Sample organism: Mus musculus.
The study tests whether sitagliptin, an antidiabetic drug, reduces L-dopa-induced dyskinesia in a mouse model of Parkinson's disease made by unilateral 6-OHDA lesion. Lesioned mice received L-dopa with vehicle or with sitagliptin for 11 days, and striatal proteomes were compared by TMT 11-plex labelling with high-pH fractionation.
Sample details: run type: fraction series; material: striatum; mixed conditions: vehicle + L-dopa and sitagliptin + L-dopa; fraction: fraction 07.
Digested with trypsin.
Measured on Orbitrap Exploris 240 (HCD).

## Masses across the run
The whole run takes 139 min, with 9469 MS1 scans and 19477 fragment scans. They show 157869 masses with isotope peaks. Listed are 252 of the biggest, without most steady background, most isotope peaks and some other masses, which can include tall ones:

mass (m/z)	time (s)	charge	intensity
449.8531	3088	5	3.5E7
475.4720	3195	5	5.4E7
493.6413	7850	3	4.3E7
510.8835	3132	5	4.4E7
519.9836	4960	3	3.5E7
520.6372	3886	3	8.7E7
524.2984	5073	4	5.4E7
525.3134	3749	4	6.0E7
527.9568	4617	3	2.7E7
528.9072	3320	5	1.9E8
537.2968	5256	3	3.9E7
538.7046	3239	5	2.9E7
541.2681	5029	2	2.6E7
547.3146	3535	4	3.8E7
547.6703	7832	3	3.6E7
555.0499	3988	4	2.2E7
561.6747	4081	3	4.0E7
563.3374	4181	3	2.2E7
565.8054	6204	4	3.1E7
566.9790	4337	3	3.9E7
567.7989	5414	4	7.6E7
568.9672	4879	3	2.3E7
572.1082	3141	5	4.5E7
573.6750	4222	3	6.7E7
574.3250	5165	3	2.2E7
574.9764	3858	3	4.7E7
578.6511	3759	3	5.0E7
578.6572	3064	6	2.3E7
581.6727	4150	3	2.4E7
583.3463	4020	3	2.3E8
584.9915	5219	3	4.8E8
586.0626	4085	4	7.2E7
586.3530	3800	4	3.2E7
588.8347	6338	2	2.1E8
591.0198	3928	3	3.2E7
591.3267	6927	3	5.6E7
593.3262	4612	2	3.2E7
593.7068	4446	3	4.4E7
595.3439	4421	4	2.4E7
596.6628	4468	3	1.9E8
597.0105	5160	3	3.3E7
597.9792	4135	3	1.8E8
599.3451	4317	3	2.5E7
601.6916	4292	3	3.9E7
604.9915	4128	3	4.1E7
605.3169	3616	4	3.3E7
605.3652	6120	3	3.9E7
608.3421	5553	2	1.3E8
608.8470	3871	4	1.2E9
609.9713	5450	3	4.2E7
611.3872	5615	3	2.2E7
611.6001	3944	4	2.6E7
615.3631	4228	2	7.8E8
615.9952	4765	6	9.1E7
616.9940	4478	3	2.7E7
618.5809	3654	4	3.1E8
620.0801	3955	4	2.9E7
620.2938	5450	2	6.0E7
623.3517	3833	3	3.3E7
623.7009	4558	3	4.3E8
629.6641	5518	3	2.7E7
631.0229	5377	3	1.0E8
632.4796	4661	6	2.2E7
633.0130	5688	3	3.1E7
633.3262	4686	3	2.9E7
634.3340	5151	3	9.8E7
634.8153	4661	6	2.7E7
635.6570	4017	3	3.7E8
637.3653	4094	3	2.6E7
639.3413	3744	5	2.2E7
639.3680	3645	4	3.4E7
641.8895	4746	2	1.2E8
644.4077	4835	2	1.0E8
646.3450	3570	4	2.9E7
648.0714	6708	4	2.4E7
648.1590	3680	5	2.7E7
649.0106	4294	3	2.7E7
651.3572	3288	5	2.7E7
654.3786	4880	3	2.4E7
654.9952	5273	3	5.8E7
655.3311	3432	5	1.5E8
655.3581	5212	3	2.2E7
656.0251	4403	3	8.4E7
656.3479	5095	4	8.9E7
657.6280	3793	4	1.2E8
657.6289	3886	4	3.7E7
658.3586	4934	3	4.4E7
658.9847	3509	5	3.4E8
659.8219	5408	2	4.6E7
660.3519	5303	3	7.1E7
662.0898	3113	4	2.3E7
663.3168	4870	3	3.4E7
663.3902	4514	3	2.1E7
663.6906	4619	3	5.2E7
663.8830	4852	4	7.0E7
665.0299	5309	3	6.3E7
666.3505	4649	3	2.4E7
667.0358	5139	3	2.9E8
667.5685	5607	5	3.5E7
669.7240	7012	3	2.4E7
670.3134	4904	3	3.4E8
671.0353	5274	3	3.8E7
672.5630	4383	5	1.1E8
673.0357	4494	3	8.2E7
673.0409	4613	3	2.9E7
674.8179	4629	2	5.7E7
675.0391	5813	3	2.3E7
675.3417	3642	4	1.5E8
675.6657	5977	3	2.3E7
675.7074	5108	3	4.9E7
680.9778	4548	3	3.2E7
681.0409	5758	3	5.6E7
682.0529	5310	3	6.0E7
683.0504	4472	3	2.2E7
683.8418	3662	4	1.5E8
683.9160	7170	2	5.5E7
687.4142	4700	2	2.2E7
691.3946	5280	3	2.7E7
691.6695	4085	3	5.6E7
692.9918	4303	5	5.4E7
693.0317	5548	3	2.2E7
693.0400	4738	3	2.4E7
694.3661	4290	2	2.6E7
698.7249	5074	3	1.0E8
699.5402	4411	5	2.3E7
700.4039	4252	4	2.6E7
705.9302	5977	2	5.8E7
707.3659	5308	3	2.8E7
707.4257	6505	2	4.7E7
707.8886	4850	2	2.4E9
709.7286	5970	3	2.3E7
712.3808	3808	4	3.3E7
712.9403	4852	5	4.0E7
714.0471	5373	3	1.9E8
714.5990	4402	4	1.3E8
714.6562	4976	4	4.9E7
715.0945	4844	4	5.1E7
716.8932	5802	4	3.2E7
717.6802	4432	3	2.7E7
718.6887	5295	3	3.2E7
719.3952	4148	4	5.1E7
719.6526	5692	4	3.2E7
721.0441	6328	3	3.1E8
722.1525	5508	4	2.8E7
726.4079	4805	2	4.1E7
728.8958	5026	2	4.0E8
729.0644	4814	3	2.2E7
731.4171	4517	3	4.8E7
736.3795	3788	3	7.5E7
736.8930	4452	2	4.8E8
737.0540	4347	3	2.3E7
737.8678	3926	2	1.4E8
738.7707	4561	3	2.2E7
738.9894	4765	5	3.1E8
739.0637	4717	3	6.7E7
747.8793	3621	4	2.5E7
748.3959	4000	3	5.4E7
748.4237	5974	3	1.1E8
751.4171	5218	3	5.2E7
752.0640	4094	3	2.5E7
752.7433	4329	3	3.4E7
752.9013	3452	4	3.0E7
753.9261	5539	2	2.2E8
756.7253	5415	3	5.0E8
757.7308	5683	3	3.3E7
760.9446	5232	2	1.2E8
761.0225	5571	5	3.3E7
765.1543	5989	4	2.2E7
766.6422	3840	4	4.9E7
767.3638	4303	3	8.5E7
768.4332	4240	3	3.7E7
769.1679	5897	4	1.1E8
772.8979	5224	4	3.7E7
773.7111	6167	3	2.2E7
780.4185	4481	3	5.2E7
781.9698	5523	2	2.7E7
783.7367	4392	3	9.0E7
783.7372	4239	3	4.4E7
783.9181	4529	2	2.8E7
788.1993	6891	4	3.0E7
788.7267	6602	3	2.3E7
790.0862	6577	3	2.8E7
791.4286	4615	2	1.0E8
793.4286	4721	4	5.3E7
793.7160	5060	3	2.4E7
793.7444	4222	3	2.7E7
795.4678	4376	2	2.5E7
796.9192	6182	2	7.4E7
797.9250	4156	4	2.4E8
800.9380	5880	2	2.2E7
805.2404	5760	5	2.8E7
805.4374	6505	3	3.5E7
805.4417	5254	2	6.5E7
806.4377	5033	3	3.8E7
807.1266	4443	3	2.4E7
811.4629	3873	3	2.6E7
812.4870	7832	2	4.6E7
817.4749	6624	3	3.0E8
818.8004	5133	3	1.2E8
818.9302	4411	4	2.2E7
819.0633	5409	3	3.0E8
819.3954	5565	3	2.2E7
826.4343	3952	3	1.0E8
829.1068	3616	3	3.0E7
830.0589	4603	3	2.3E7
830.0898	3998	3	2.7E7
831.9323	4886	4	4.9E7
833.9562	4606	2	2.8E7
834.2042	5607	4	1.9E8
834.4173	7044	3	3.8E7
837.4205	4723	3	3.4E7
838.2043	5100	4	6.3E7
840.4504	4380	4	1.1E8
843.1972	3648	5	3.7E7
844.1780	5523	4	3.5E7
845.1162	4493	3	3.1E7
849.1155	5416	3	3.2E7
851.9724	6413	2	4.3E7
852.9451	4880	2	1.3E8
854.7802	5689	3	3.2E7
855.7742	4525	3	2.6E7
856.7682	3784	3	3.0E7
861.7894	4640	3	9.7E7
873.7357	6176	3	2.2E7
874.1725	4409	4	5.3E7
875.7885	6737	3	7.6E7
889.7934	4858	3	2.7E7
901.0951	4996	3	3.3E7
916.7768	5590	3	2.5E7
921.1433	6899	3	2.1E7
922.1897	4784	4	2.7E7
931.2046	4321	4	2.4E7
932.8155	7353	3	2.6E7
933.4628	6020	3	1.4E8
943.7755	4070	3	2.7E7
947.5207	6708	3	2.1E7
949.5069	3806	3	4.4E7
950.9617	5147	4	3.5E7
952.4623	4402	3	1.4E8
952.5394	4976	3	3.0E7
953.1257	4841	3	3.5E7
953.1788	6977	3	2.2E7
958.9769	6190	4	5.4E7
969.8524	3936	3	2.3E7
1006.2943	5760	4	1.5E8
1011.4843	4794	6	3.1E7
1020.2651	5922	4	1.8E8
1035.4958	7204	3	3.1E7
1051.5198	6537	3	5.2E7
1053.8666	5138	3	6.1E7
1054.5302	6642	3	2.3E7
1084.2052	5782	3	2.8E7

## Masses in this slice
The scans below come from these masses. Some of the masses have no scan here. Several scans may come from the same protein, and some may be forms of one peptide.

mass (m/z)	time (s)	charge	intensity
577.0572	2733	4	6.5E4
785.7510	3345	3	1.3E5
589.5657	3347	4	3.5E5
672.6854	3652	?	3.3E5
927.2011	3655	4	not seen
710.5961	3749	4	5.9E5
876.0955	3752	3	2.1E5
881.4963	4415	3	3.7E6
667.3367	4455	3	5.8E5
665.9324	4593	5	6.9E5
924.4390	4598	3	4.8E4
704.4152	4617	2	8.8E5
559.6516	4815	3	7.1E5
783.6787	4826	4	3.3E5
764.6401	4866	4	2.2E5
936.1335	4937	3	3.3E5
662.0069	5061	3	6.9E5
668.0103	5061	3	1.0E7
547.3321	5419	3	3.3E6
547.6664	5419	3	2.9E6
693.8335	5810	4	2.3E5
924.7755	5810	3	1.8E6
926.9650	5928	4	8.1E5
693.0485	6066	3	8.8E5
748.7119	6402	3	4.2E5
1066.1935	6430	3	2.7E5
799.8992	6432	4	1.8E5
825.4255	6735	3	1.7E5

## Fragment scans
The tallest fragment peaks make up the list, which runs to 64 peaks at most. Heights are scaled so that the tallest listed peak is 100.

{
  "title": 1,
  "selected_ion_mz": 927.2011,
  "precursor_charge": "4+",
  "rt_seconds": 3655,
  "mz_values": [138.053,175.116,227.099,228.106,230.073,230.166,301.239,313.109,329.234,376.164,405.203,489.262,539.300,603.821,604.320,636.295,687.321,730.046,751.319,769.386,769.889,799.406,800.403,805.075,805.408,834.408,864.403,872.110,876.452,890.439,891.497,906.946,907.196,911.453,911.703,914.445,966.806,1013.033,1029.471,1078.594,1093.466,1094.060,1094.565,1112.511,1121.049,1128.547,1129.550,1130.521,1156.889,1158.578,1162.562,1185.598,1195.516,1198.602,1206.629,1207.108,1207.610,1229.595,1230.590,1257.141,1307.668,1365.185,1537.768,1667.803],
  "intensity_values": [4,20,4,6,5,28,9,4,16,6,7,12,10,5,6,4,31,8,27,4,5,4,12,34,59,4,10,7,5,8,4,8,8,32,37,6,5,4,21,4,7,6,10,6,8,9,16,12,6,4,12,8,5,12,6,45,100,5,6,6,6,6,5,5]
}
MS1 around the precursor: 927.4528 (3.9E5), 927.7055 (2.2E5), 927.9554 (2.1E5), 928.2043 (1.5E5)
Call: (tmt)-VC(cam)M(ox)DLNDTVPEYK(tmt)ETTEESVK(tmt)ETER
Match confidence: 0.99
Source protein: Guanine deaminase (Gda, Q9R111)
Interpreted peaks: {"y16^2 iso1": 1207.610, "y16^3 iso1": 805.408, "y16^2": 1207.108, "y16^3": 805.075, "b4-CH4SO": 687.321, "cleaved tag": 230.166, "b4": 751.319, "b7-CH4SO": 1029.471, "y1": 175.116, "b1": 329.234, "b5-CH4SO": 800.403, "b2": 489.262, "y16-NH3^2": 1198.602, "b8-CH4SO": 1130.521, "b5": 864.403, "y14^2 iso1": 1094.565, "y7^2": 539.300, "a1": 301.239, "b7": 1093.466, "y3": 405.203, "y8": 1206.629, "y8^2 iso1": 604.320, "b6-CH4SO": 914.445, "y14^2": 1094.060, "y11^2 iso1": 769.889, "y8^2": 603.821, "y11": 1537.768, "PEYK(tmt)E internal": 876.452, "b3": 636.295, "y5": 891.497, "y15^2": 1158.578, "y11^2": 769.386}

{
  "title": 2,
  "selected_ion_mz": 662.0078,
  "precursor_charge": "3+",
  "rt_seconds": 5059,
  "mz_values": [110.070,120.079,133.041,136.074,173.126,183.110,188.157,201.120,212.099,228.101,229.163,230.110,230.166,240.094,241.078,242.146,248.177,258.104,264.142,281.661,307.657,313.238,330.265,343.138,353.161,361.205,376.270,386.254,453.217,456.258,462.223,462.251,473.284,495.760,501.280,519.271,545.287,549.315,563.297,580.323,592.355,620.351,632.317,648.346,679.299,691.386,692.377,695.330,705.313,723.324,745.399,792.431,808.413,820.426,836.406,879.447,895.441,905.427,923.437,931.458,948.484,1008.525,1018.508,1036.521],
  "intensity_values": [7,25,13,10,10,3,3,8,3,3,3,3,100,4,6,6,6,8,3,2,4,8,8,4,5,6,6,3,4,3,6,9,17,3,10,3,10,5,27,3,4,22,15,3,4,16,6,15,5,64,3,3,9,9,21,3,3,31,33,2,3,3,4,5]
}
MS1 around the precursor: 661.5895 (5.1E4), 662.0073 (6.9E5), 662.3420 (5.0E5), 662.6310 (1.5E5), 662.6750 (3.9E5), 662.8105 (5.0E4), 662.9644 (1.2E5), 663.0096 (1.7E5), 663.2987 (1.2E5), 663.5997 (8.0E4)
Call: (tmt)-MTTC(cam)ISLQEAFD(-h2o)K(tmt)
Match confidence: 0.90
Source protein: WD repeat-containing protein 7 (Wdr7, Q920I9)
Interpreted peaks: {"cleaved tag": 230.166, "b4": 723.324, "b6": 923.437, "b6-H2O": 905.427, "b3": 563.297, "imm F": 120.079, "y3": 620.351, "b5": 836.406, "y2": 473.284, "y4": 691.386, "a4": 695.330, "imm C(cam)": 133.041, "IS-CO internal": 173.126, "b3-H2O": 545.287, "a5": 808.413, "y5": 820.426, "b2": 462.251, "QE internal": 258.104, "IS internal": 201.120, "b1": 361.205, "y1": 376.270, "LQ internal": 242.146, "b7": 1036.521, "b4-H2O": 705.313, "b7-H2O": 1018.508, "QE-H2O internal": 240.094, "IS-H2O internal": 183.110, "QE-CO internal": 230.110, "y6": 948.484, "a6": 895.441, "a7": 1008.525, "y2-NH3": 456.258, "y6-NH3": 931.458}

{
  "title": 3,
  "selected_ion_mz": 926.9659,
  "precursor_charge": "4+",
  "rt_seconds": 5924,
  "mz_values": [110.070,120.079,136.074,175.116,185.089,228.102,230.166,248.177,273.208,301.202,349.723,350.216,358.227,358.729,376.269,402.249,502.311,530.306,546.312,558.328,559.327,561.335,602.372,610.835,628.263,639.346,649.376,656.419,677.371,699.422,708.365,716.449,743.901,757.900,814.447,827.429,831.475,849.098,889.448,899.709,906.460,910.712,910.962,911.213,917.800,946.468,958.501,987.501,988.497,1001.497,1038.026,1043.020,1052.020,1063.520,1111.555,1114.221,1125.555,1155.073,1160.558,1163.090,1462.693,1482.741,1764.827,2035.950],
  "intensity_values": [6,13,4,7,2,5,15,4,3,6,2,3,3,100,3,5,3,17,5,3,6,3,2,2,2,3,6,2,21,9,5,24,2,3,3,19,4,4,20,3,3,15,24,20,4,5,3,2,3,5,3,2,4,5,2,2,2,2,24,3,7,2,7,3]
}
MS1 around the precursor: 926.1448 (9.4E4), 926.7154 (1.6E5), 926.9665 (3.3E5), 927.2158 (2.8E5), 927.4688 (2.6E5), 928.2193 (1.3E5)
Call: (tmt)-ATQFPDGVDVRVPGFGETFSM(ox)EFLDPSK(tmt)R with an M+1 precursor
Match confidence: 0.99
Source protein: Lysosomal phospholipase A and acyltransferase (Pla2g15, Q8VEB4)
Interpreted peaks: {"y4^2": 358.729, "y4": 716.449, "precursor-CH4SO^4 iso1": 910.962, "b9": 1160.558, "b4": 677.371, "precursor-CH4SO^4 iso2": 911.213, "b6": 889.448, "b3": 530.306, "cleaved tag": 230.166, "precursor-CH4SO^4": 910.712, "imm F": 120.079, "y4-NH3": 699.422, "y1": 175.116, "a4": 649.376, "b1": 301.202, "b17^2": 1001.497, "b2": 402.249, "b11^2": 708.365, "b7": 946.468, "y7^2": 546.312, "b18^2": 1052.020, "y5": 831.475, "y5-NH3": 814.447, "b12^2": 757.900, "a1": 273.208, "a3": 502.311, "y15": 2035.950, "y4-NH3^2": 350.216, "b18-H2O^2": 1043.020, "y8^2": 610.835, "y4-H2O^2": 349.723, "PS internal": 185.089, "b19^2": 1125.555, "y3-NH3": 602.372}

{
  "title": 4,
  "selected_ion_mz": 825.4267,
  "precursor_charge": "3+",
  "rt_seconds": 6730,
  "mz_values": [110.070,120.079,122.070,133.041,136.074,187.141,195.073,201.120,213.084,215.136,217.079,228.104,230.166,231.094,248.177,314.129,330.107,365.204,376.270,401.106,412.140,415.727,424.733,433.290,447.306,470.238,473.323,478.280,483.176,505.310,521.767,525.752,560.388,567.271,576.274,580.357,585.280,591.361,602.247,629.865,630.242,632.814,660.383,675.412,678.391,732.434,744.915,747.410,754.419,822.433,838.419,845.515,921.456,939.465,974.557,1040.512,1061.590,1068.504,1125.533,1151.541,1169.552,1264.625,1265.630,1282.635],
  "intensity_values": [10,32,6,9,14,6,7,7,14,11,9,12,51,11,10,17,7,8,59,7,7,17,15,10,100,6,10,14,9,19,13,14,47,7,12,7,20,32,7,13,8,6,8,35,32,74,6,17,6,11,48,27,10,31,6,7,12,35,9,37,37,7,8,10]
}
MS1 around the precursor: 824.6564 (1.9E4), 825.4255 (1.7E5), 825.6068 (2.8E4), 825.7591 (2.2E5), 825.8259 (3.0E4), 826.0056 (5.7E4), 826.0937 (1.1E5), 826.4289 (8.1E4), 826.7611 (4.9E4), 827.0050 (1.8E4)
Call: (tmt)-FTLSC(cam)TETLMSELGN(deam)IAK(tmt)
Match confidence: 0.99
Source protein: Guanine deaminase (Gda, Q9R111)
Interpreted peaks: {"y2": 447.306, "y5": 732.434, "y1": 376.270, "cleaved tag": 230.166, "b5": 838.419, "y3": 560.388, "b8": 1169.552, "b8-H2O": 1151.541, "y4": 675.412, "b7": 1068.504, "imm F": 120.079, "b3": 591.361, "b4": 678.391, "b6": 939.465, "y6": 845.515, "TE-H2O internal": 213.084, "b2": 478.280, "y8": 1061.590, "TE internal": 231.094, "TL internal": 215.136, "b9": 1282.635, "b6-H2O": 921.456, "imm C(cam)": 133.041, "SE internal": 217.079, "b4-H2O": 660.383, "b9-H2O iso1": 1265.630, "b9-H2O": 1264.625, "y17-H2O^2": 1040.512, "LS internal": 201.120, "TL-CO internal": 187.141, "y7": 974.557}

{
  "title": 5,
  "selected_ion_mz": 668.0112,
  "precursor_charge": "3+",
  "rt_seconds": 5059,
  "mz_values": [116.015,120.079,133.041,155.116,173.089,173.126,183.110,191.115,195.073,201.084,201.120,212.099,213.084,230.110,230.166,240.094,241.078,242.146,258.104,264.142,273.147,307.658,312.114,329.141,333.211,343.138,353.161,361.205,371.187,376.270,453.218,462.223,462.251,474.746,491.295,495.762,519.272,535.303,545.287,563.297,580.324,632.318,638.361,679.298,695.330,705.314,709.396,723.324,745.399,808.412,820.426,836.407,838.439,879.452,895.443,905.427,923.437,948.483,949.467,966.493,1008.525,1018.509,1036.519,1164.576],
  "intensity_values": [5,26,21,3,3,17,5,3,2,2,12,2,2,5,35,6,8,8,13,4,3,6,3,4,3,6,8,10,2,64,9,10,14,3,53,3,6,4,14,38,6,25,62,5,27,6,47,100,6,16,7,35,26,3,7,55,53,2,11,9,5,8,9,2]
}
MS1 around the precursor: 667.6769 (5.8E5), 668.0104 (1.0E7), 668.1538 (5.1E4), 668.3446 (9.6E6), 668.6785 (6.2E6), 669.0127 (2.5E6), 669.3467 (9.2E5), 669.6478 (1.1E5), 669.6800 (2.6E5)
Against scan 2, this peptide measures about 18.01 Da heavier. The peaks in common include that scan's b1, b2, b3, b4, b5, b6, b7 and y1. Moved by the same mass: scan 2's y2 to 491.295, y3 to 638.361, y4 to 709.396, y5 to 838.439, y6 to 966.493.
Call: (tmt)-MTTC(cam)ISLQEAFDK(tmt)
Match confidence: 0.99
Source protein: WD repeat-containing protein 7 (Wdr7, Q920I9)
Interpreted peaks: {"b4": 723.324, "y1": 376.270, "y3": 638.361, "b6-H2O": 905.427, "y2": 491.295, "b6": 923.437, "y4": 709.396, "b3": 563.297, "b5": 836.407, "cleaved tag": 230.166, "a4": 695.330, "y5": 838.439, "imm F": 120.079, "imm C(cam)": 133.041, "IS-CO internal": 173.126, "a5": 808.412, "b3-H2O": 545.287, "b2": 462.251, "QE internal": 258.104, "IS internal": 201.120, "y6-NH3": 949.467, "b1": 361.205, "b7": 1036.519, "y6": 966.493, "LQ internal": 242.146, "b7-H2O": 1018.509, "a6": 895.443, "y5-H2O": 820.426, "b4-H2O": 705.314, "QE-H2O internal": 240.094, "QE-CO internal": 230.110, "IS-H2O internal": 183.110, "a7": 1008.525, "a3": 535.303, "QEA internal": 329.141, "a1": 333.211, "y6-H2O^2": 474.746, "EA-CO internal": 173.089, "y6-H2O": 948.483, "EA internal": 201.084, "LQE internal": 371.187, "b8": 1164.576}

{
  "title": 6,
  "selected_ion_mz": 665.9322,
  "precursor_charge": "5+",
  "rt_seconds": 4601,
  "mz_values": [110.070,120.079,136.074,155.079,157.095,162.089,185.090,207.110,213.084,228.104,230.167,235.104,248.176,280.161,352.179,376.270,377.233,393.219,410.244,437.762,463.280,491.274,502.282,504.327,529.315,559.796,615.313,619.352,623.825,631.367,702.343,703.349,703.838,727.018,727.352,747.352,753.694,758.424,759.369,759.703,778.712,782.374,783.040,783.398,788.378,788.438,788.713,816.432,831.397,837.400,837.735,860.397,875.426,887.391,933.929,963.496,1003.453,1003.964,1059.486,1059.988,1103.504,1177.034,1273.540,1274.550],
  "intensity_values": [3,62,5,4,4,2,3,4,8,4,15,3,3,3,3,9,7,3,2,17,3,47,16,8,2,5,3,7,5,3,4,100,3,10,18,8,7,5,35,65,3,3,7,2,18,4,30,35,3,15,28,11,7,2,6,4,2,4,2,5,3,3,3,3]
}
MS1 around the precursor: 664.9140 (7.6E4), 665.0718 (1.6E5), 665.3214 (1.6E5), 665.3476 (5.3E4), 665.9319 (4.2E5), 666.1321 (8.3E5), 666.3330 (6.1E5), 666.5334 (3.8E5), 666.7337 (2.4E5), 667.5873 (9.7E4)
Call: (tmt)-FNPDIFSPGVRFPESC(cam)QDEVRDQK(tmt)
Match confidence: 0.99
Source protein: Clustered mitochondria protein homolog (Cluh, Q5SW19)
Interpreted peaks: {"b4": 703.349, "y17^3 iso1": 759.703, "imm F": 120.079, "b2": 491.274, "y17^3": 759.369, "b5": 816.432, "y18^3 iso1": 788.713, "y19^3 iso1": 837.735, "y18^3": 788.378, "y16^3 iso1": 727.352, "y5^2": 437.762, "y6^2": 502.282, "cleaved tag": 230.167, "y19^3": 837.400, "y12^2": 860.397, "y16^3": 727.018, "y1": 376.270, "y2": 504.327, "y10^2": 747.352, "PD internal": 213.084, "y3": 619.352, "b1": 377.233, "y13^2": 933.929, "y4-NH3": 758.424, "y7^2": 559.796, "y8^2": 623.825, "b6": 963.496, "GV internal": 157.095, "PG internal": 155.079, "FS-CO internal": 207.110, "a5": 788.438, "a2": 463.280, "FS internal": 235.104, "SP internal": 185.090, "y9^2": 703.838, "y8-NH3^2": 615.313, "PGVR internal": 410.244}

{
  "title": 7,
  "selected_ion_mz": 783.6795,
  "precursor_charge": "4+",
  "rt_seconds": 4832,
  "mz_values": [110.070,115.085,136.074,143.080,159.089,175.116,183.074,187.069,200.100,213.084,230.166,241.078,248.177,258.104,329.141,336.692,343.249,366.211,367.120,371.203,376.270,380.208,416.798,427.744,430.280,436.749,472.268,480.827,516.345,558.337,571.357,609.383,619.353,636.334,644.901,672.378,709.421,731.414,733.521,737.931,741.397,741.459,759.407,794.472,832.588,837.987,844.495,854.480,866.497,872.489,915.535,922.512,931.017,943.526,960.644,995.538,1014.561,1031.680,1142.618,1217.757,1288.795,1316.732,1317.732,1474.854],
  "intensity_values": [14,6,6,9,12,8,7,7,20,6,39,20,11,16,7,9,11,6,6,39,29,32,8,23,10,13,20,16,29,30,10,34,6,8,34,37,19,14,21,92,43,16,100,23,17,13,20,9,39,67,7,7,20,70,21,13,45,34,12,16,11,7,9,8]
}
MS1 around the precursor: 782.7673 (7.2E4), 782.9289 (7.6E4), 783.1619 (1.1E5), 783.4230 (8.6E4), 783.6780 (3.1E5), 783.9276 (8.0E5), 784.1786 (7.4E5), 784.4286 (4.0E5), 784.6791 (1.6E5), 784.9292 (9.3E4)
Call: (tmt)-LSQNSLAAQEEGSLGEAWAQVK(tmt)K(tmt)
Match confidence: 0.99
Source protein: Growth arrest-specific protein 7 (Gas7, Q60780)
Interpreted peaks: {"b5": 759.407, "y9^2": 737.931, "b7": 943.526, "b6": 872.489, "b8": 1014.561, "b5-H2O": 741.397, "y12^2": 866.497, "cleaved tag": 230.166, "b4": 672.378, "y5": 1031.680, "y7^2": 644.901, "y6^2": 609.383, "b3": 558.337, "y5^2": 516.345, "y1": 376.270, "y10^2": 794.472, "y2": 733.521, "y4": 960.644, "y13^2": 931.017, "a6": 844.495, "AQ internal": 200.100, "y8^2": 709.421, "y3": 832.588, "QE internal": 258.104, "y6": 1217.757, "y4^2": 480.827, "a5": 731.414, "y11^2": 837.987, "y14^2": 995.538, "imm W": 159.089, "b9": 1142.618, "b1": 343.249, "y7": 1288.795, "b2": 430.280, "b6-H2O": 854.480, "AA internal": 143.080, "y9": 1474.854, "y3^2": 416.798, "AQE internal": 329.141, "y13-NH3^2": 922.512, "a7": 915.535, "EG internal": 187.069, "AA-CO internal": 115.085}

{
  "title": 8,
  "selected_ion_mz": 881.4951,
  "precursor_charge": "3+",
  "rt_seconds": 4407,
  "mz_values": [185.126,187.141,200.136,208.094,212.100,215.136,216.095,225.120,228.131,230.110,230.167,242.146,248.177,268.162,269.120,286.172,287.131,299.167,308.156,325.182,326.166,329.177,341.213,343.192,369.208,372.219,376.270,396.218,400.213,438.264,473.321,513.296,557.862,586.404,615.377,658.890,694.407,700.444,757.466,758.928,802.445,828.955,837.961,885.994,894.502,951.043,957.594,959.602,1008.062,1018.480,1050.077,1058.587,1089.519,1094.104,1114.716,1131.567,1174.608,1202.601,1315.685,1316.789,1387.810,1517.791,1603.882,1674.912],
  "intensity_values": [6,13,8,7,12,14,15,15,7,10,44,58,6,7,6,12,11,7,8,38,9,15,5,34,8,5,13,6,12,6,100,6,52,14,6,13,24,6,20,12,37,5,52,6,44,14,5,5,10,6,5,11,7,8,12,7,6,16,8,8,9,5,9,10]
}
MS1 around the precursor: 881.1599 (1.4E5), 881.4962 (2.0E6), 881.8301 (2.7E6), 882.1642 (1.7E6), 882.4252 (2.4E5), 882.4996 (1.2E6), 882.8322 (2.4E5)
Call: LQTLATNLLASEASDK(tmt)GNLPK(tmt)
Match confidence: 0.99
Source protein: WD repeat-containing protein 7 (Wdr7, Q920I9)
Interpreted peaks: {"y2": 473.321, "b2": 242.146, "y12^2": 837.961, "y6^2": 557.862, "y13^2": 894.502, "cleaved tag": 230.167, "b3-H2O": 325.182, "y11^2": 802.445, "b3": 343.192, "y9^2": 694.407, "y5": 757.466, "b2-NH3": 225.120, "TNL internal": 329.177, "TN internal": 216.095, "TL internal": 215.136, "y3": 586.404, "y14^2": 951.043, "y1": 376.270, "TL-CO internal": 187.141, "y8^2": 658.890, "y6": 1114.716, "LATN internal": 400.213, "QT-H2O internal": 212.100, "y10^2": 758.928, "TLA internal": 286.172, "y16^2": 1058.587, "ATN internal": 287.131, "y12": 1674.912, "QT internal": 230.110, "y15^2": 1008.062, "b3-NH3": 326.166, "y11": 1603.882, "y9": 1387.810, "NL-CO internal": 200.136, "y17^2": 1094.104, "NL internal": 228.131, "TLA-H2O internal": 268.162, "b4-H2O": 438.264, "y4": 700.444, "y13-NH3^2": 885.994, "y7^2": 615.377, "LA internal": 185.126, "ATN-H2O internal": 269.120, "NLL internal": 341.213, "y12-H2O^2": 828.955, "y16-NH3^2": 1050.077}

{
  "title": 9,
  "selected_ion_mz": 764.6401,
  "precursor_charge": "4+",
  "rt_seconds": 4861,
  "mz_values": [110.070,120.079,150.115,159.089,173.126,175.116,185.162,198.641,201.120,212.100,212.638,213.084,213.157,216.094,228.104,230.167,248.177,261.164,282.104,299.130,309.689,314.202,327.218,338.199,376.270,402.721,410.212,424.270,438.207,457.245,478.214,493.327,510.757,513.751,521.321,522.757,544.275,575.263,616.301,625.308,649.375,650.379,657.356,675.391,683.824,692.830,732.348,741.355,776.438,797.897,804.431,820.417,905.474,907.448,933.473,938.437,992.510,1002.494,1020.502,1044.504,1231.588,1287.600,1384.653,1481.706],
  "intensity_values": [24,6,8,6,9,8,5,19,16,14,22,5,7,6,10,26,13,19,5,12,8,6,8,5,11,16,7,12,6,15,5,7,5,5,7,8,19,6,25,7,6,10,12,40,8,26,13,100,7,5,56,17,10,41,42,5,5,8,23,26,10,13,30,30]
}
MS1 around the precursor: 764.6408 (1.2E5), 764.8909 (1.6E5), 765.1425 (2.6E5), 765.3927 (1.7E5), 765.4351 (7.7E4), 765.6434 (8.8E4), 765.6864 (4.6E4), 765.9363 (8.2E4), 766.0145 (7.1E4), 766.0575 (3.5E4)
Call: (tmt)-PPPPGEESQTVILPPGWHSYLSPQGR
Match confidence: 0.99
Source protein: Growth arrest-specific protein 7 (Gas7, Q60780)
Interpreted peaks: {"y13^2": 741.355, "b6": 804.431, "b7": 933.473, "y8": 907.448, "b5": 675.391, "y12": 1384.653, "y13": 1481.706, "y12^2": 692.830, "cleaved tag": 230.167, "y9": 1044.504, "imm H": 110.070, "b8": 1020.502, "y5": 544.275, "y7": 820.417, "TV internal": 201.120, "y4": 457.245, "y11": 1287.600, "y13-H2O^2": 732.348, "y6": 657.356, "b2": 424.270, "a7": 905.474, "b10-H2O": 1231.588, "TV-CO internal": 173.126, "y9^2": 522.757, "b1": 327.218, "y12-H2O^2": 683.824, "b8-H2O": 1002.494, "y1": 175.116, "VI internal": 213.157, "a6": 776.438, "b3": 521.321, "a3": 493.327, "PPGW internal": 438.207, "SQ internal": 216.094, "PPGWH internal": 575.263, "imm W": 159.089, "TVI internal": 314.202, "PGWH internal": 478.214, "a8": 992.510, "y14^2": 797.897, "VI-CO internal": 185.162, "y9-H2O^2": 513.751}

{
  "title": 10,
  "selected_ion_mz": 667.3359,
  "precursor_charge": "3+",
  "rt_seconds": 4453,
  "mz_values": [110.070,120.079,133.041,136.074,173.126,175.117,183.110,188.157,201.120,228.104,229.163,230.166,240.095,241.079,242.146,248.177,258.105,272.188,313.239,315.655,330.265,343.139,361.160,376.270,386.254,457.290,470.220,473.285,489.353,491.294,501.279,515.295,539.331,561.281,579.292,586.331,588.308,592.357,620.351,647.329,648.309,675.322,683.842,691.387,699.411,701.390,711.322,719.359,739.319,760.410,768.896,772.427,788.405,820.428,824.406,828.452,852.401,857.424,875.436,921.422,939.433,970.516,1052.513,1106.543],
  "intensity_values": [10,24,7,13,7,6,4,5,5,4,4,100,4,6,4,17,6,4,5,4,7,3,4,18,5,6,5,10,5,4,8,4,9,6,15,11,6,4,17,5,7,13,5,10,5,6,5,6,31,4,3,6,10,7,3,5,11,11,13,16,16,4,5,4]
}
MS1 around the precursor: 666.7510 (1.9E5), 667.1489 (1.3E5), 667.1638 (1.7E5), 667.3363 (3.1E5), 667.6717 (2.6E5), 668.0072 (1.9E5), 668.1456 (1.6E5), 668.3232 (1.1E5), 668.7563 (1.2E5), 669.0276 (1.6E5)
Compared with scan 2, this peptide measures about 15.98 Da heavier. The peaks in common include scan 2's y1, y2, y3, y4 and y5. Moved by the same mass: that scan's b3 to 579.292, b4 to 739.319, b5 to 852.401, b6 to 939.433, b7 to 1052.513.
Call: (tmt)-M(ox)TTC(cam)ISLQEAFD(-h2o)K(tmt)
Match confidence: 0.90
Source protein: WD repeat-containing protein 7 (Wdr7, Q920I9)
Interpreted peaks: {"cleaved tag": 230.166, "b4": 739.319, "imm F": 120.079, "y1": 376.270, "y3": 620.351, "b6": 939.433, "b6-H2O": 921.422, "b3": 579.292, "b6-CH4SO": 875.436, "b4-CH4SO": 675.322, "b5": 852.401, "y2": 473.285, "y4": 691.387, "b5-CH4SO": 788.405, "imm C(cam)": 133.041, "y5": 820.428, "b3-H2O": 561.281, "a4": 711.322, "b7": 1052.513, "b3-CH4SO": 515.295, "a5": 824.406}

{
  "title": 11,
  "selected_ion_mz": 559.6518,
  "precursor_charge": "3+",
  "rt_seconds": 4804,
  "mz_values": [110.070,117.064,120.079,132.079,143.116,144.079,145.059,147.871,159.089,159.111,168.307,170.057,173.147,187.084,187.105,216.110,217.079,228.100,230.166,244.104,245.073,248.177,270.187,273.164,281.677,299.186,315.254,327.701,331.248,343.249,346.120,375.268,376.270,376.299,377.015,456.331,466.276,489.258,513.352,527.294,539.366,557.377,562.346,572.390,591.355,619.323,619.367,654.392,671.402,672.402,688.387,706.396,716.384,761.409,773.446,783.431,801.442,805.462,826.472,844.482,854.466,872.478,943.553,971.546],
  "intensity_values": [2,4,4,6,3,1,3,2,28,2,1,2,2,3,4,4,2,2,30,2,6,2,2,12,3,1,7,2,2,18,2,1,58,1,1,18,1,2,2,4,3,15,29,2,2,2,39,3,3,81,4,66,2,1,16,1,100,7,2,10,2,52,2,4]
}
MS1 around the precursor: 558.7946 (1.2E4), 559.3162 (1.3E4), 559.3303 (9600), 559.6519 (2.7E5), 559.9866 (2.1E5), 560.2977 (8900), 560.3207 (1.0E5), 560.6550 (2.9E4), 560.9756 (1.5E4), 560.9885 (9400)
Call: (tmt)-ILTDEAVSGWK(tmt)
Match confidence: 0.99
Source protein: Ubiquitin carboxyl-terminal hydrolase 9X (Usp9x, P70398)
Interpreted peaks: {"b5": 801.442, "b4": 672.402, "y4": 706.396, "y1": 376.270, "b6": 872.478, "y3": 619.367, "cleaved tag": 230.166, "y2": 562.346, "imm W": 159.089, "b2": 456.331, "b1": 343.249, "a5": 773.446, "b3": 557.377, "y2-NH3^2": 273.164, "a6": 844.482, "a1": 315.254, "y5": 805.462, "DE internal": 245.073, "SG-CO internal": 117.064, "y4-H2O": 688.387, "GW-CO internal": 216.110, "b7": 971.546, "VS internal": 187.105, "SG internal": 145.059, "b4-H2O": 654.392, "b3-H2O": 539.366, "y2^2": 281.677, "GW internal": 244.104, "a7": 943.553, "VS-CO internal": 159.111, "b6-H2O": 854.466, "TDE internal": 346.120, "TD internal": 217.079, "b5-H2O": 783.431}

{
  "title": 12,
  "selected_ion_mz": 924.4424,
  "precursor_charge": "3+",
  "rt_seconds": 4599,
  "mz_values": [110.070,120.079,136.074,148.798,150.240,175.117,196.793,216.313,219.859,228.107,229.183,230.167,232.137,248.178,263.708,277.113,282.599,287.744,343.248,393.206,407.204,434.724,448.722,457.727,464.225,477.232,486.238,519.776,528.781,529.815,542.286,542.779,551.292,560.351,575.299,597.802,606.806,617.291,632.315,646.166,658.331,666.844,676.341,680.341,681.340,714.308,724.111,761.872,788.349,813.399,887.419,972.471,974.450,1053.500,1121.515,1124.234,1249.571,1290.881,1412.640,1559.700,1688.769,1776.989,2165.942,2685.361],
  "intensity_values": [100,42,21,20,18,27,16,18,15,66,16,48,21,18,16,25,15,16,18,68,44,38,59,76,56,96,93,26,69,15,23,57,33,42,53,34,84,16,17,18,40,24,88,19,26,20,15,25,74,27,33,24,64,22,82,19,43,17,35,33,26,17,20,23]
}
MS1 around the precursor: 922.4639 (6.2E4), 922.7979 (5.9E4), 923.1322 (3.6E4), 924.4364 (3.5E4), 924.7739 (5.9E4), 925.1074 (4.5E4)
Call: no confident match

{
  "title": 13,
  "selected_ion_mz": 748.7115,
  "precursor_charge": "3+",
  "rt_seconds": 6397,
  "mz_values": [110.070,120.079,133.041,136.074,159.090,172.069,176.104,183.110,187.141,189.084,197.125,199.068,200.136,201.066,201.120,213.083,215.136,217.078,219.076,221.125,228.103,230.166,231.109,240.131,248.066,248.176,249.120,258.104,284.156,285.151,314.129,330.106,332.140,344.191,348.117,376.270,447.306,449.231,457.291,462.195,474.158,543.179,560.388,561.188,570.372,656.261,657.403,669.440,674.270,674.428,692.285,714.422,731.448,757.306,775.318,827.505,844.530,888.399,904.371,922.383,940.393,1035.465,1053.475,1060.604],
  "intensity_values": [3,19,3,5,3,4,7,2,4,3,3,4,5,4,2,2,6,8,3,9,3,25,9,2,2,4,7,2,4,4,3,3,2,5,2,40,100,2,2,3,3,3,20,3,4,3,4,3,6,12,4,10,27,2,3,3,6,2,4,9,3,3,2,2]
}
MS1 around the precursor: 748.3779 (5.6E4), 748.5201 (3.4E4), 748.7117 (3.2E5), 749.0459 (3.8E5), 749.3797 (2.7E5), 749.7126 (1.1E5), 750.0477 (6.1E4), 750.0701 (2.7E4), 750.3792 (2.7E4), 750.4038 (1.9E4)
Against scan 4, this peptide measures about 230.15 Da lighter. Shared peaks include scan 4's y1, y2 and y3.
Call: FTLSC(cam)TETLMSELGNIAK(tmt)
Match confidence: 0.99
Source protein: Guanine deaminase (Gda, Q9R111)
Interpreted peaks: {"y2": 447.306, "y1": 376.270, "y5": 731.448, "cleaved tag": 230.166, "y3": 560.388, "imm F": 120.079, "y4": 674.428, "y5-NH3": 714.422, "b8-H2O": 922.383, "b2-H2O": 231.109, "a2": 221.125, "SE internal": 217.078, "b2": 249.120, "y6": 844.530, "TL internal": 215.136, "b3-H2O": 344.191, "GN internal": 172.069, "MS-H2O internal": 201.066, "LGN internal": 285.151, "SE-H2O internal": 199.068, "TL-CO internal": 187.141, "y4-NH3": 657.403, "b9-H2O": 1035.465, "y6-NH3": 827.505, "imm C(cam)": 133.041, "TL-H2O internal": 197.125, "SE-CO internal": 189.084, "TET-H2O internal": 314.129, "b8": 940.393, "MS internal": 219.076, "TLSC(cam) internal": 462.195, "MSE-H2O internal": 330.106, "LS internal": 201.120, "MSE internal": 348.117, "y8": 1060.604, "LS-H2O internal": 183.110, "b4": 449.231, "TET internal": 332.140, "SC(cam) internal": 248.066, "b9": 1053.475}

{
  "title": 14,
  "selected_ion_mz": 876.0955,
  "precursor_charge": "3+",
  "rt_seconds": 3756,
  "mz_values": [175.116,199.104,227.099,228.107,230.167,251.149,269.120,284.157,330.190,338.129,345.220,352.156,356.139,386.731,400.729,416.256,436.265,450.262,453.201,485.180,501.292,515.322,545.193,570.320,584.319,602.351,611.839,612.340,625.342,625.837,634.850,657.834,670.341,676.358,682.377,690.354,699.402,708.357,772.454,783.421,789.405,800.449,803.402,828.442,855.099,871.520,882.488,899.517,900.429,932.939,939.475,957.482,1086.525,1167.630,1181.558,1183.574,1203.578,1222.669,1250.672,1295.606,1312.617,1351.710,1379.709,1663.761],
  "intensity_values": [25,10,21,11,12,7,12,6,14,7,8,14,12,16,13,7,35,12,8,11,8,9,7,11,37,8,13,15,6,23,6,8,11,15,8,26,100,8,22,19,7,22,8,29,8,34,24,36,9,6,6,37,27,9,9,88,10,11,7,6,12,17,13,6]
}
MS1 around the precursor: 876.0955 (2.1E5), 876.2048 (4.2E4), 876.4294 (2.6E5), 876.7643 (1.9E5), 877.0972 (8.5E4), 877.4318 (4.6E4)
Call: (tmt)-DRWIVPGGGM(ox)EPEEEPSVAAVR
Match confidence: 0.99
Source protein: Diphosphoinositol polyphosphate phosphohydrolase 1 (Nudt3, Q9JI46)
Interpreted peaks: {"y7": 699.402, "y11": 1183.574, "b9^2": 584.319, "y9": 957.482, "b5": 899.517, "a5": 871.520, "y8": 828.442, "y10": 1086.525, "y1": 175.116, "b5-NH3": 882.488, "b4": 800.449, "a4": 772.454, "EP internal": 227.099, "b4-NH3": 783.421, "b11-CH4SO": 1379.709, "b4^2": 400.729, "cleaved tag": 230.167, "EPE internal": 356.139, "y12": 1312.617, "PGGG internal": 269.120, "b5^2": 450.262, "b3-NH3": 670.341, "EPEE internal": 485.180, "EP-CO internal": 199.104, "b9": 1167.630, "y5": 515.322, "y7-NH3": 682.377, "y6": 602.351, "y3": 345.220, "b2": 501.292, "b10^2": 657.834, "b10-CH4SO": 1250.672, "y4": 416.256, "EPE-H2O internal": 338.129, "b2^2": 251.149, "PGGGM(ox)E internal": 545.193, "y17-CH4SO": 1663.761, "y9-H2O": 939.475, "PSV internal": 284.157}

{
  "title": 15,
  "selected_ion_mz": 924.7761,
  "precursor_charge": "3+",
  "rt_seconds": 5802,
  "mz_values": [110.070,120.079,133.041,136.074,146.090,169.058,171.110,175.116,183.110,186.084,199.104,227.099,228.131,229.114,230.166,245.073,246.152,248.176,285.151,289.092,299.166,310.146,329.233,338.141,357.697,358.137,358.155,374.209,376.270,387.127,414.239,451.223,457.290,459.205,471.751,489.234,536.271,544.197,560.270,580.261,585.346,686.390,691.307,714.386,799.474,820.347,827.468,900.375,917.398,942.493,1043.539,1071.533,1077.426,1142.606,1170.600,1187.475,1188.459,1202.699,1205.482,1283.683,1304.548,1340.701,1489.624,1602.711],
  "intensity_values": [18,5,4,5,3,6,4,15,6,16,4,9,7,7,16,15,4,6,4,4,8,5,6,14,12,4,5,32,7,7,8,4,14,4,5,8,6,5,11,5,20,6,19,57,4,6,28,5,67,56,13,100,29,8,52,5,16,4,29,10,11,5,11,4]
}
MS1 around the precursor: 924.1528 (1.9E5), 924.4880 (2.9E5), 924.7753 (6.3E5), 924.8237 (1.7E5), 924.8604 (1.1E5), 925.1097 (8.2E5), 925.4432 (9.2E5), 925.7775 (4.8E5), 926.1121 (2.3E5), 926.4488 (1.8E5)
Call: (tmt)-VQQEIDEVIGQVQC(cam)PEMADQAR
Match confidence: 0.99
Source protein: Cytochrome P450 (Cyp2d22, Q9JKY7)
Interpreted peaks: {"b7": 1071.533, "y8": 917.398, "b4": 714.386, "b6": 942.493, "b8": 1170.600, "y3": 374.209, "y10": 1205.482, "y9": 1077.426, "b5": 827.468, "b3": 585.346, "y6": 691.307, "GQ internal": 186.084, "y10-NH3": 1188.459, "cleaved tag": 230.166, "DE internal": 245.073, "y1": 175.116, "b2": 457.290, "a7": 1043.539, "y11": 1304.548, "y13": 1489.624, "y5": 560.270, "b9": 1283.683, "PE internal": 227.099, "IGQ internal": 299.166, "y4": 489.234, "a8": 1142.606, "ID internal": 229.114, "C(cam)PE internal": 387.127, "QV internal": 228.131, "b1": 329.233, "a4": 686.390, "y7": 820.347, "b10": 1340.701, "y10-H2O": 1187.475, "PEMAD internal": 544.197, "y8-NH3": 900.375, "EID internal": 358.155, "QC(cam) internal": 289.092, "y2": 246.152, "y8^2": 459.205, "PE-CO internal": 199.104, "IG internal": 171.110, "a5": 799.474, "y14": 1602.711, "GQV internal": 285.151, "PEM internal": 358.137, "imm C(cam)": 133.041}

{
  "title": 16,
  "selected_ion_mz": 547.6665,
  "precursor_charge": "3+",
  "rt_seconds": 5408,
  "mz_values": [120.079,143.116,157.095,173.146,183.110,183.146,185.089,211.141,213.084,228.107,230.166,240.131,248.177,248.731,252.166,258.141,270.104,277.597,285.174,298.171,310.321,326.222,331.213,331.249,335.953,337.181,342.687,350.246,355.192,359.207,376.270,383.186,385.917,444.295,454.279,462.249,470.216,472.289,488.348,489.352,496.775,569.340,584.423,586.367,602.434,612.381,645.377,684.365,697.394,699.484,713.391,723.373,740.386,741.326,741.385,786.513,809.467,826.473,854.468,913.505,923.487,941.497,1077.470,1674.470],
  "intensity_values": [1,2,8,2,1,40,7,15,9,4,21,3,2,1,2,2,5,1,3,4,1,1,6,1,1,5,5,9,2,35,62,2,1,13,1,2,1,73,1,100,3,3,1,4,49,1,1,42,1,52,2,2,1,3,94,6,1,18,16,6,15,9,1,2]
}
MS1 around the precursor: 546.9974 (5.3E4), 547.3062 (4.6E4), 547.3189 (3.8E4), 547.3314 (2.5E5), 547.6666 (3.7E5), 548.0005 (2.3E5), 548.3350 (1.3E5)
Call: (tmt)-ELPDGLSPLLK(tmt) with an M+1 precursor
Match confidence: 0.99
Source protein: Cdc42 effector protein 2 (Cdc42ep2, Q8JZX9)
Interpreted peaks: {"y2": 489.352, "b5": 741.385, "b2": 472.289, "y1": 376.270, "y4": 699.484, "y3": 602.434, "b4": 684.365, "LP-CO internal": 183.146, "b1": 359.207, "cleaved tag": 230.166, "a6": 826.473, "b6": 854.468, "b7-H2O": 923.487, "LP internal": 211.141, "a2": 444.295, "PD internal": 213.084, "y4^2": 350.246, "b7": 941.497, "SP-CO internal": 157.095, "SP internal": 185.089, "a7": 913.505, "y5": 786.513, "a1": 331.213, "PDG internal": 270.104, "LSP internal": 298.171, "GLS-H2O internal": 240.131, "b3": 569.340, "b5-H2O": 723.373, "GLSP internal": 355.192, "a5": 713.391, "GLS internal": 258.141, "LPDG internal": 383.186, "y3-H2O": 584.423, "PDGLS internal": 470.216, "b2-H2O": 454.279}

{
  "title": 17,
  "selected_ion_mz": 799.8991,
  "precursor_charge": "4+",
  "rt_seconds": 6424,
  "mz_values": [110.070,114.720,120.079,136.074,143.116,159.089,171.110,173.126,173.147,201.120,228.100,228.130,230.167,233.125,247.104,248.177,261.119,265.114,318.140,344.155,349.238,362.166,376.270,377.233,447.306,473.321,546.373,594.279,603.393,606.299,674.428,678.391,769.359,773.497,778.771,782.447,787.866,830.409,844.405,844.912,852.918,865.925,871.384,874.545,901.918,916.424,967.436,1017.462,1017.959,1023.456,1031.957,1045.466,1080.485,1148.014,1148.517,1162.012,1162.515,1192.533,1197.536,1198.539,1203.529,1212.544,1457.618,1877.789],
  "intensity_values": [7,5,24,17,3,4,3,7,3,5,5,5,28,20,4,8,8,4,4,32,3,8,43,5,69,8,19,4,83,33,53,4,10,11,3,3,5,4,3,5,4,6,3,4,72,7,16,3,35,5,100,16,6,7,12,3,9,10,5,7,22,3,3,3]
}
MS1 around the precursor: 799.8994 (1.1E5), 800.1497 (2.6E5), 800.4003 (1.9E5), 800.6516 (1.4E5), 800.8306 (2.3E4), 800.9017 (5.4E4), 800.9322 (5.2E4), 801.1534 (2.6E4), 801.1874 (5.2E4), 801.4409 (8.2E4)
Call: (tmt)-FNDYFEFPRELDMEPYTVAGVAK(tmt)
Match confidence: 0.99
Source protein: Ubiquitin carboxyl-terminal hydrolase 9X (Usp9x, P70398)
Interpreted peaks: {"b14^2": 1031.957, "y4": 603.393, "b12^2": 901.918, "y2": 447.306, "y5": 674.428, "y1": 376.270, "b3": 606.299, "PYT-H2O internal": 344.155, "cleaved tag": 230.167, "imm F": 120.079, "b17-H2O^2": 1203.529, "PY-CO internal": 233.125, "y3": 546.373, "imm Y": 136.074, "b6": 1045.466, "b13^2": 967.436, "y6": 773.497, "b7": 1192.533, "b4": 769.359, "PYT internal": 362.166, "PY internal": 261.119, "TV-CO internal": 173.126, "b5": 916.424, "b15^2": 1080.485, "TV internal": 201.120, "VAG internal": 228.130, "b11^2 iso1": 844.912, "b1": 377.233, "b10^2": 787.866, "YT internal": 265.114, "YT-H2O internal": 247.104, "y7": 874.545, "b17^2": 1212.544, "a1": 349.238, "b16^2": 1162.012, "VA-CO internal": 143.116, "VA internal": 171.110, "b11^2": 844.405}

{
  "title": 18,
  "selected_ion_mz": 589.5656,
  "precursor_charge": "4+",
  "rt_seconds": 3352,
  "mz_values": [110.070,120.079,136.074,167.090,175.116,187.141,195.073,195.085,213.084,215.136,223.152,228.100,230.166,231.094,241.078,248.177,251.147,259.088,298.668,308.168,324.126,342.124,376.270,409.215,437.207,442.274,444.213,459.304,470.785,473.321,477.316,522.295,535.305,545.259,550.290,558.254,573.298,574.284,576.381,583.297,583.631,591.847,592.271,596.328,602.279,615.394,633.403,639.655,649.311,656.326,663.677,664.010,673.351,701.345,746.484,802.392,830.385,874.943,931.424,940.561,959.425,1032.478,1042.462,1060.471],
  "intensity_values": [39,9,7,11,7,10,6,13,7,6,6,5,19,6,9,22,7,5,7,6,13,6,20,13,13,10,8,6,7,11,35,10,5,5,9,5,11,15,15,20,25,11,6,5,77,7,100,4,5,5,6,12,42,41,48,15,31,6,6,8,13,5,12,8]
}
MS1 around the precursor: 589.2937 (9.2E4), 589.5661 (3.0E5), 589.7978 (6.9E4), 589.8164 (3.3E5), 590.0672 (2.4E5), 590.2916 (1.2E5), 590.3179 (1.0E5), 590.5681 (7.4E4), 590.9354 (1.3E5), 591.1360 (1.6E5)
Call: RTGETGVEETILEGHLGVTK(tmt)
Match confidence: 0.99
Source protein: Ubiquitin carboxyl-terminal hydrolase 9X (Usp9x, P70398)
Interpreted peaks: {"y4": 633.403, "b6": 602.279, "y5": 746.484, "a7": 673.351, "b7": 701.345, "imm H": 110.070, "y2": 477.316, "b8": 830.385, "y1": 376.270, "cleaved tag": 230.166, "a6": 574.284, "a8": 802.392, "y3": 576.381, "GH internal": 195.085, "LEGH internal": 437.207, "b9": 959.425, "EGH internal": 324.126, "b10-H2O": 1042.462, "GH-CO internal": 167.090, "y9^2": 591.847, "TI-CO internal": 187.141, "y6^2": 442.274, "EE-H2O internal": 241.078, "y7": 940.561, "b4": 444.213, "b10": 1060.471, "y7^2": 470.785, "HL internal": 251.147, "ET-H2O internal": 213.084, "y4-H2O": 615.394, "ET internal": 231.094, "GHL internal": 308.168, "TI internal": 215.136, "y2-H2O": 459.304, "HL-CO internal": 223.152, "y8^2": 535.305, "EE internal": 259.088, "b5": 545.259, "a10": 1032.478}

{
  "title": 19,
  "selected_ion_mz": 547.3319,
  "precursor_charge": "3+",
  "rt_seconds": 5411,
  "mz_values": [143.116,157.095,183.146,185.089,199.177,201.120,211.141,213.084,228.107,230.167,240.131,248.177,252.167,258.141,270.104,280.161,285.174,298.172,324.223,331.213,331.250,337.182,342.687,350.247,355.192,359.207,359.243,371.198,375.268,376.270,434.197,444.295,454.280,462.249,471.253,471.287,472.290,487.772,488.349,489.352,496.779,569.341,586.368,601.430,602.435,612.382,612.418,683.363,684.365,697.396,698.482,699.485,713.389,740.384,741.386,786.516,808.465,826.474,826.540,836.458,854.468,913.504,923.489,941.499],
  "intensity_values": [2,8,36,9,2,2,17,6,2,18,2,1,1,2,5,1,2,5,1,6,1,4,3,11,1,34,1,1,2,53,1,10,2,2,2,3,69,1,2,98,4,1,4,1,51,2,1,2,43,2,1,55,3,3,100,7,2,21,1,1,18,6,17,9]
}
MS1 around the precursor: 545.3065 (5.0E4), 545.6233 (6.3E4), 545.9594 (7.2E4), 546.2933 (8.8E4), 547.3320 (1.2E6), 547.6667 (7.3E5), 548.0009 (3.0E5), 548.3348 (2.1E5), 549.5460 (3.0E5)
Call: (tmt)-ELPDGLSPLLK(tmt)
Match confidence: 0.99
Source protein: Cdc42 effector protein 2 (Cdc42ep2, Q8JZX9)
Interpreted peaks: {"b5": 741.386, "y2": 489.352, "b2": 472.290, "y4": 699.485, "y1": 376.270, "y3": 602.435, "b4": 684.365, "LP-CO internal": 183.146, "b1": 359.207, "a6": 826.474, "b6": 854.468, "cleaved tag": 230.167, "b7-H2O": 923.489, "LP internal": 211.141, "y4^2": 350.247, "a2": 444.295, "SP internal": 185.089, "b7": 941.499, "SP-CO internal": 157.095, "y5": 786.516, "PD internal": 213.084, "a1": 331.213, "a7": 913.504, "LSP internal": 298.172, "PDG internal": 270.104, "a5": 713.389, "LS internal": 201.120, "GLS internal": 258.141, "GLS-H2O internal": 240.131, "b2-H2O": 454.280, "PLL internal": 324.223, "b3": 569.341, "y1-NH3": 359.243, "GLSP internal": 355.192, "LSP-H2O internal": 280.161, "b6-H2O": 836.458}

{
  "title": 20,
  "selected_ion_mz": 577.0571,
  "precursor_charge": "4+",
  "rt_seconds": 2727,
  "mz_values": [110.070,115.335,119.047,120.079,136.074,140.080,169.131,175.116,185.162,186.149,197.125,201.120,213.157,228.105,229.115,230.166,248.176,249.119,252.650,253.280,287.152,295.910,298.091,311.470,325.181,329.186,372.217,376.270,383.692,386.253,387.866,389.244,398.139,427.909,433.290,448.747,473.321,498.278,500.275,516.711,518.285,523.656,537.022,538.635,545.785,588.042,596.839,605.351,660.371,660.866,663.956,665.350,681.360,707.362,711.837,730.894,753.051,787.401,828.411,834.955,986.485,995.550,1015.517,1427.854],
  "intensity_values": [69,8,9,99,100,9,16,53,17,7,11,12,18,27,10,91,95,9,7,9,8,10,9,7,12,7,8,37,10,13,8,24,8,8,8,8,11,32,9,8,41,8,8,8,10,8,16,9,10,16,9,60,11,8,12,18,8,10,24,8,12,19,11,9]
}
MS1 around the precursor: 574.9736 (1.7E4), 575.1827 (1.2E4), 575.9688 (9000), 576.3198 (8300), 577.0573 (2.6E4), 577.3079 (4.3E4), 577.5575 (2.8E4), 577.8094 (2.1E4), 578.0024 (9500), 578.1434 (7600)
Call: VLQC(cam)HK(tmt)PVQASYFETLR
Match confidence: 0.99
Source protein: Diphosphoinositol polyphosphate phosphohydrolase 1 (Nudt3, Q9JI46)
Interpreted peaks: {"imm Y": 136.074, "imm F": 120.079, "cleaved tag": 230.166, "imm H": 110.070, "y5": 665.350, "y1": 175.116, "y4": 518.285, "b6^2": 498.278, "y6": 828.411, "y3": 389.244, "b6": 995.550, "b2": 213.157, "a2": 185.162, "PV-CO internal": 169.131, "y8": 986.485, "PVQ internal": 325.181, "PV internal": 197.125, "b9^2": 660.371, "y4-H2O": 500.275, "C(cam)H internal": 298.091, "y3-NH3": 372.217}

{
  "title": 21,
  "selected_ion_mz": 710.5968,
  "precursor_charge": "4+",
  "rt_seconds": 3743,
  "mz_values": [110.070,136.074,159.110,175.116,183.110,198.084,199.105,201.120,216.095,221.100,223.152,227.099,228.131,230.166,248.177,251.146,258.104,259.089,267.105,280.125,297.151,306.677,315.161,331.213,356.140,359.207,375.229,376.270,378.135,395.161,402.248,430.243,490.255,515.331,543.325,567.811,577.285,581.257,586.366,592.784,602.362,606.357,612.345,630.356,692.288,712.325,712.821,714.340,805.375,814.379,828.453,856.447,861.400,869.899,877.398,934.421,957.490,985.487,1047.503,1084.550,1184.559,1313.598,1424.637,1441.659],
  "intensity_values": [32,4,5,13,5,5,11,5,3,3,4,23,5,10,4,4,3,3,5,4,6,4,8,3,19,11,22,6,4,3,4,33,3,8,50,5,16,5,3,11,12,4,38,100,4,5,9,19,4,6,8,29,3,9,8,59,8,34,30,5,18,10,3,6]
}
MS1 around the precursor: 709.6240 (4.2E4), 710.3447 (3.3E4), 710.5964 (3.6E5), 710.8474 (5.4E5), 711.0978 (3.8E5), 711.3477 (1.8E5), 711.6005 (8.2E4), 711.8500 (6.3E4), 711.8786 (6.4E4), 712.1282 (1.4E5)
Call: (tmt)-EALSPEEVQSVQEHLGYHSDSLR
Match confidence: 0.99
Source protein: Anamorsin (Ciapin1, Q8WTY4)
Interpreted peaks: {"b4": 630.356, "y8": 934.421, "b3": 543.325, "b4-H2O": 612.345, "b7": 985.487, "b2": 430.243, "imm H": 110.070, "y9": 1047.503, "b6": 856.447, "PE internal": 227.099, "y3": 375.229, "PEE internal": 356.140, "y6": 714.340, "y10": 1184.559, "y5": 577.285, "y1": 175.116, "a4": 602.362, "y10^2": 592.784, "b1": 359.207, "PE-CO internal": 199.105, "cleaved tag": 230.166, "y11": 1313.598, "y12-NH3^2": 712.821, "y15-NH3^2": 869.899, "a3": 515.331, "VQS internal": 315.161, "y7": 877.398, "a6": 828.453, "a7": 957.490, "y12": 1441.659, "y14^2": 814.379, "VQS-H2O internal": 297.151, "LS internal": 201.120, "EH internal": 267.105, "b8": 1084.550, "VQ internal": 228.131, "QS-H2O internal": 198.084, "LS-H2O internal": 183.110, "y12-H2O^2": 712.325, "HL-CO internal": 223.152, "a2": 402.248, "imm Y": 136.074, "HL internal": 251.146, "y14-H2O^2": 805.375, "QEH internal": 395.161, "EE internal": 259.089, "y12-NH3": 1424.637, "QS internal": 216.095, "y4": 490.255, "QE internal": 258.104, "a1": 331.213}

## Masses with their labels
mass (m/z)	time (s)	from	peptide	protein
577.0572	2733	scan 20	VLQC(cam)HK(tmt)PVQASYFETLR	Nudt3
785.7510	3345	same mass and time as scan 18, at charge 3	RTGETGVEETILEGHLGVTK(tmt)	Usp9x
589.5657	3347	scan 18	RTGETGVEETILEGHLGVTK(tmt)	Usp9x
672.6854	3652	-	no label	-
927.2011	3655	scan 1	(tmt)-VC(cam)M(ox)DLNDTVPEYK(tmt)ETTEESVK(tmt)ETER	Gda
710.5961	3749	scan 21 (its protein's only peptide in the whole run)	(tmt)-EALSPEEVQSVQEHLGYHSDSLR	Ciapin1 (rests on one peptide)
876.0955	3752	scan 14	(tmt)-DRWIVPGGGM(ox)EPEEEPSVAAVR	Nudt3
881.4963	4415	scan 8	LQTLATNLLASEASDK(tmt)GNLPK(tmt)	Wdr7
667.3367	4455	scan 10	(tmt)-M(ox)TTC(cam)ISLQEAFD(-h2o)K(tmt)	Wdr7
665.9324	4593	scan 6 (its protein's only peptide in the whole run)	(tmt)-FNPDIFSPGVRFPESC(cam)QDEVRDQK(tmt)	Cluh (rests on one peptide)
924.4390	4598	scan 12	no label	-
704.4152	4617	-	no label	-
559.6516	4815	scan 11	(tmt)-ILTDEAVSGWK(tmt)	Usp9x
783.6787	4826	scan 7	(tmt)-LSQNSLAAQEEGSLGEAWAQVK(tmt)K(tmt)	Gas7
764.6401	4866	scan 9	(tmt)-PPPPGEESQTVILPPGWHSYLSPQGR	Gas7
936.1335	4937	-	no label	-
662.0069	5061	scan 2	(tmt)-MTTC(cam)ISLQEAFD(-h2o)K(tmt)	Wdr7
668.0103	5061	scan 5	(tmt)-MTTC(cam)ISLQEAFDK(tmt)	Wdr7
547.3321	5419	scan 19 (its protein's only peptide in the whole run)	(tmt)-ELPDGLSPLLK(tmt)	Cdc42ep2 (rests on one peptide)
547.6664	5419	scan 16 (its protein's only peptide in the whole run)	(tmt)-ELPDGLSPLLK(tmt) with an M+1 precursor	Cdc42ep2 (rests on one peptide)
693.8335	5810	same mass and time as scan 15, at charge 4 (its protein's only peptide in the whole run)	(tmt)-VQQEIDEVIGQVQC(cam)PEMADQAR	Cyp2d22 (rests on one peptide)
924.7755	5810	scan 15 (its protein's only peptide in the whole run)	(tmt)-VQQEIDEVIGQVQC(cam)PEMADQAR	Cyp2d22 (rests on one peptide)
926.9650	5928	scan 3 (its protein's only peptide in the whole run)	(tmt)-ATQFPDGVDVRVPGFGETFSM(ox)EFLDPSK(tmt)R with an M+1 precursor	Pla2g15 (rests on one peptide)
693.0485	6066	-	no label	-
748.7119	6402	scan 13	FTLSC(cam)TETLMSELGNIAK(tmt)	Gda
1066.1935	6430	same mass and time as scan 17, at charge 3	(tmt)-FNDYFEFPRELDMEPYTVAGVAK(tmt)	Usp9x
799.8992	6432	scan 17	(tmt)-FNDYFEFPRELDMEPYTVAGVAK(tmt)	Usp9x
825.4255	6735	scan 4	(tmt)-FTLSC(cam)TETLMSELGN(deam)IAK(tmt)	Gda

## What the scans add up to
- Scans 1, 4 and 13: 2 peptides of Guanine deaminase (Gda, Q9R111). These scans cover residues 169-193 and 214-231 of its 454 residues.
- Scans 2, 5, 8 and 10: 2 peptides of WD repeat-containing protein 7 (Wdr7, Q920I9). These scans cover residues 373-385 and 648-668 of its 1489 residues.
- Scans 7 and 9: 2 peptides of Growth arrest-specific protein 7 (Gas7, Q60780). These scans cover residues 12-37 and 203-225 of its 421 residues.
- Scans 11, 17 and 18: 3 peptides of Ubiquitin carboxyl-terminal hydrolase 9X (Usp9x, P70398). These scans cover residues 131-141, 1416-1435 and 1812-1834 of its 2559 residues.
- Scans 14 and 20: 2 peptides of Diphosphoinositol polyphosphate phosphohydrolase 1 (Nudt3, Q9JI46). These scans cover residues 44-65 and 128-144 of its 168 residues.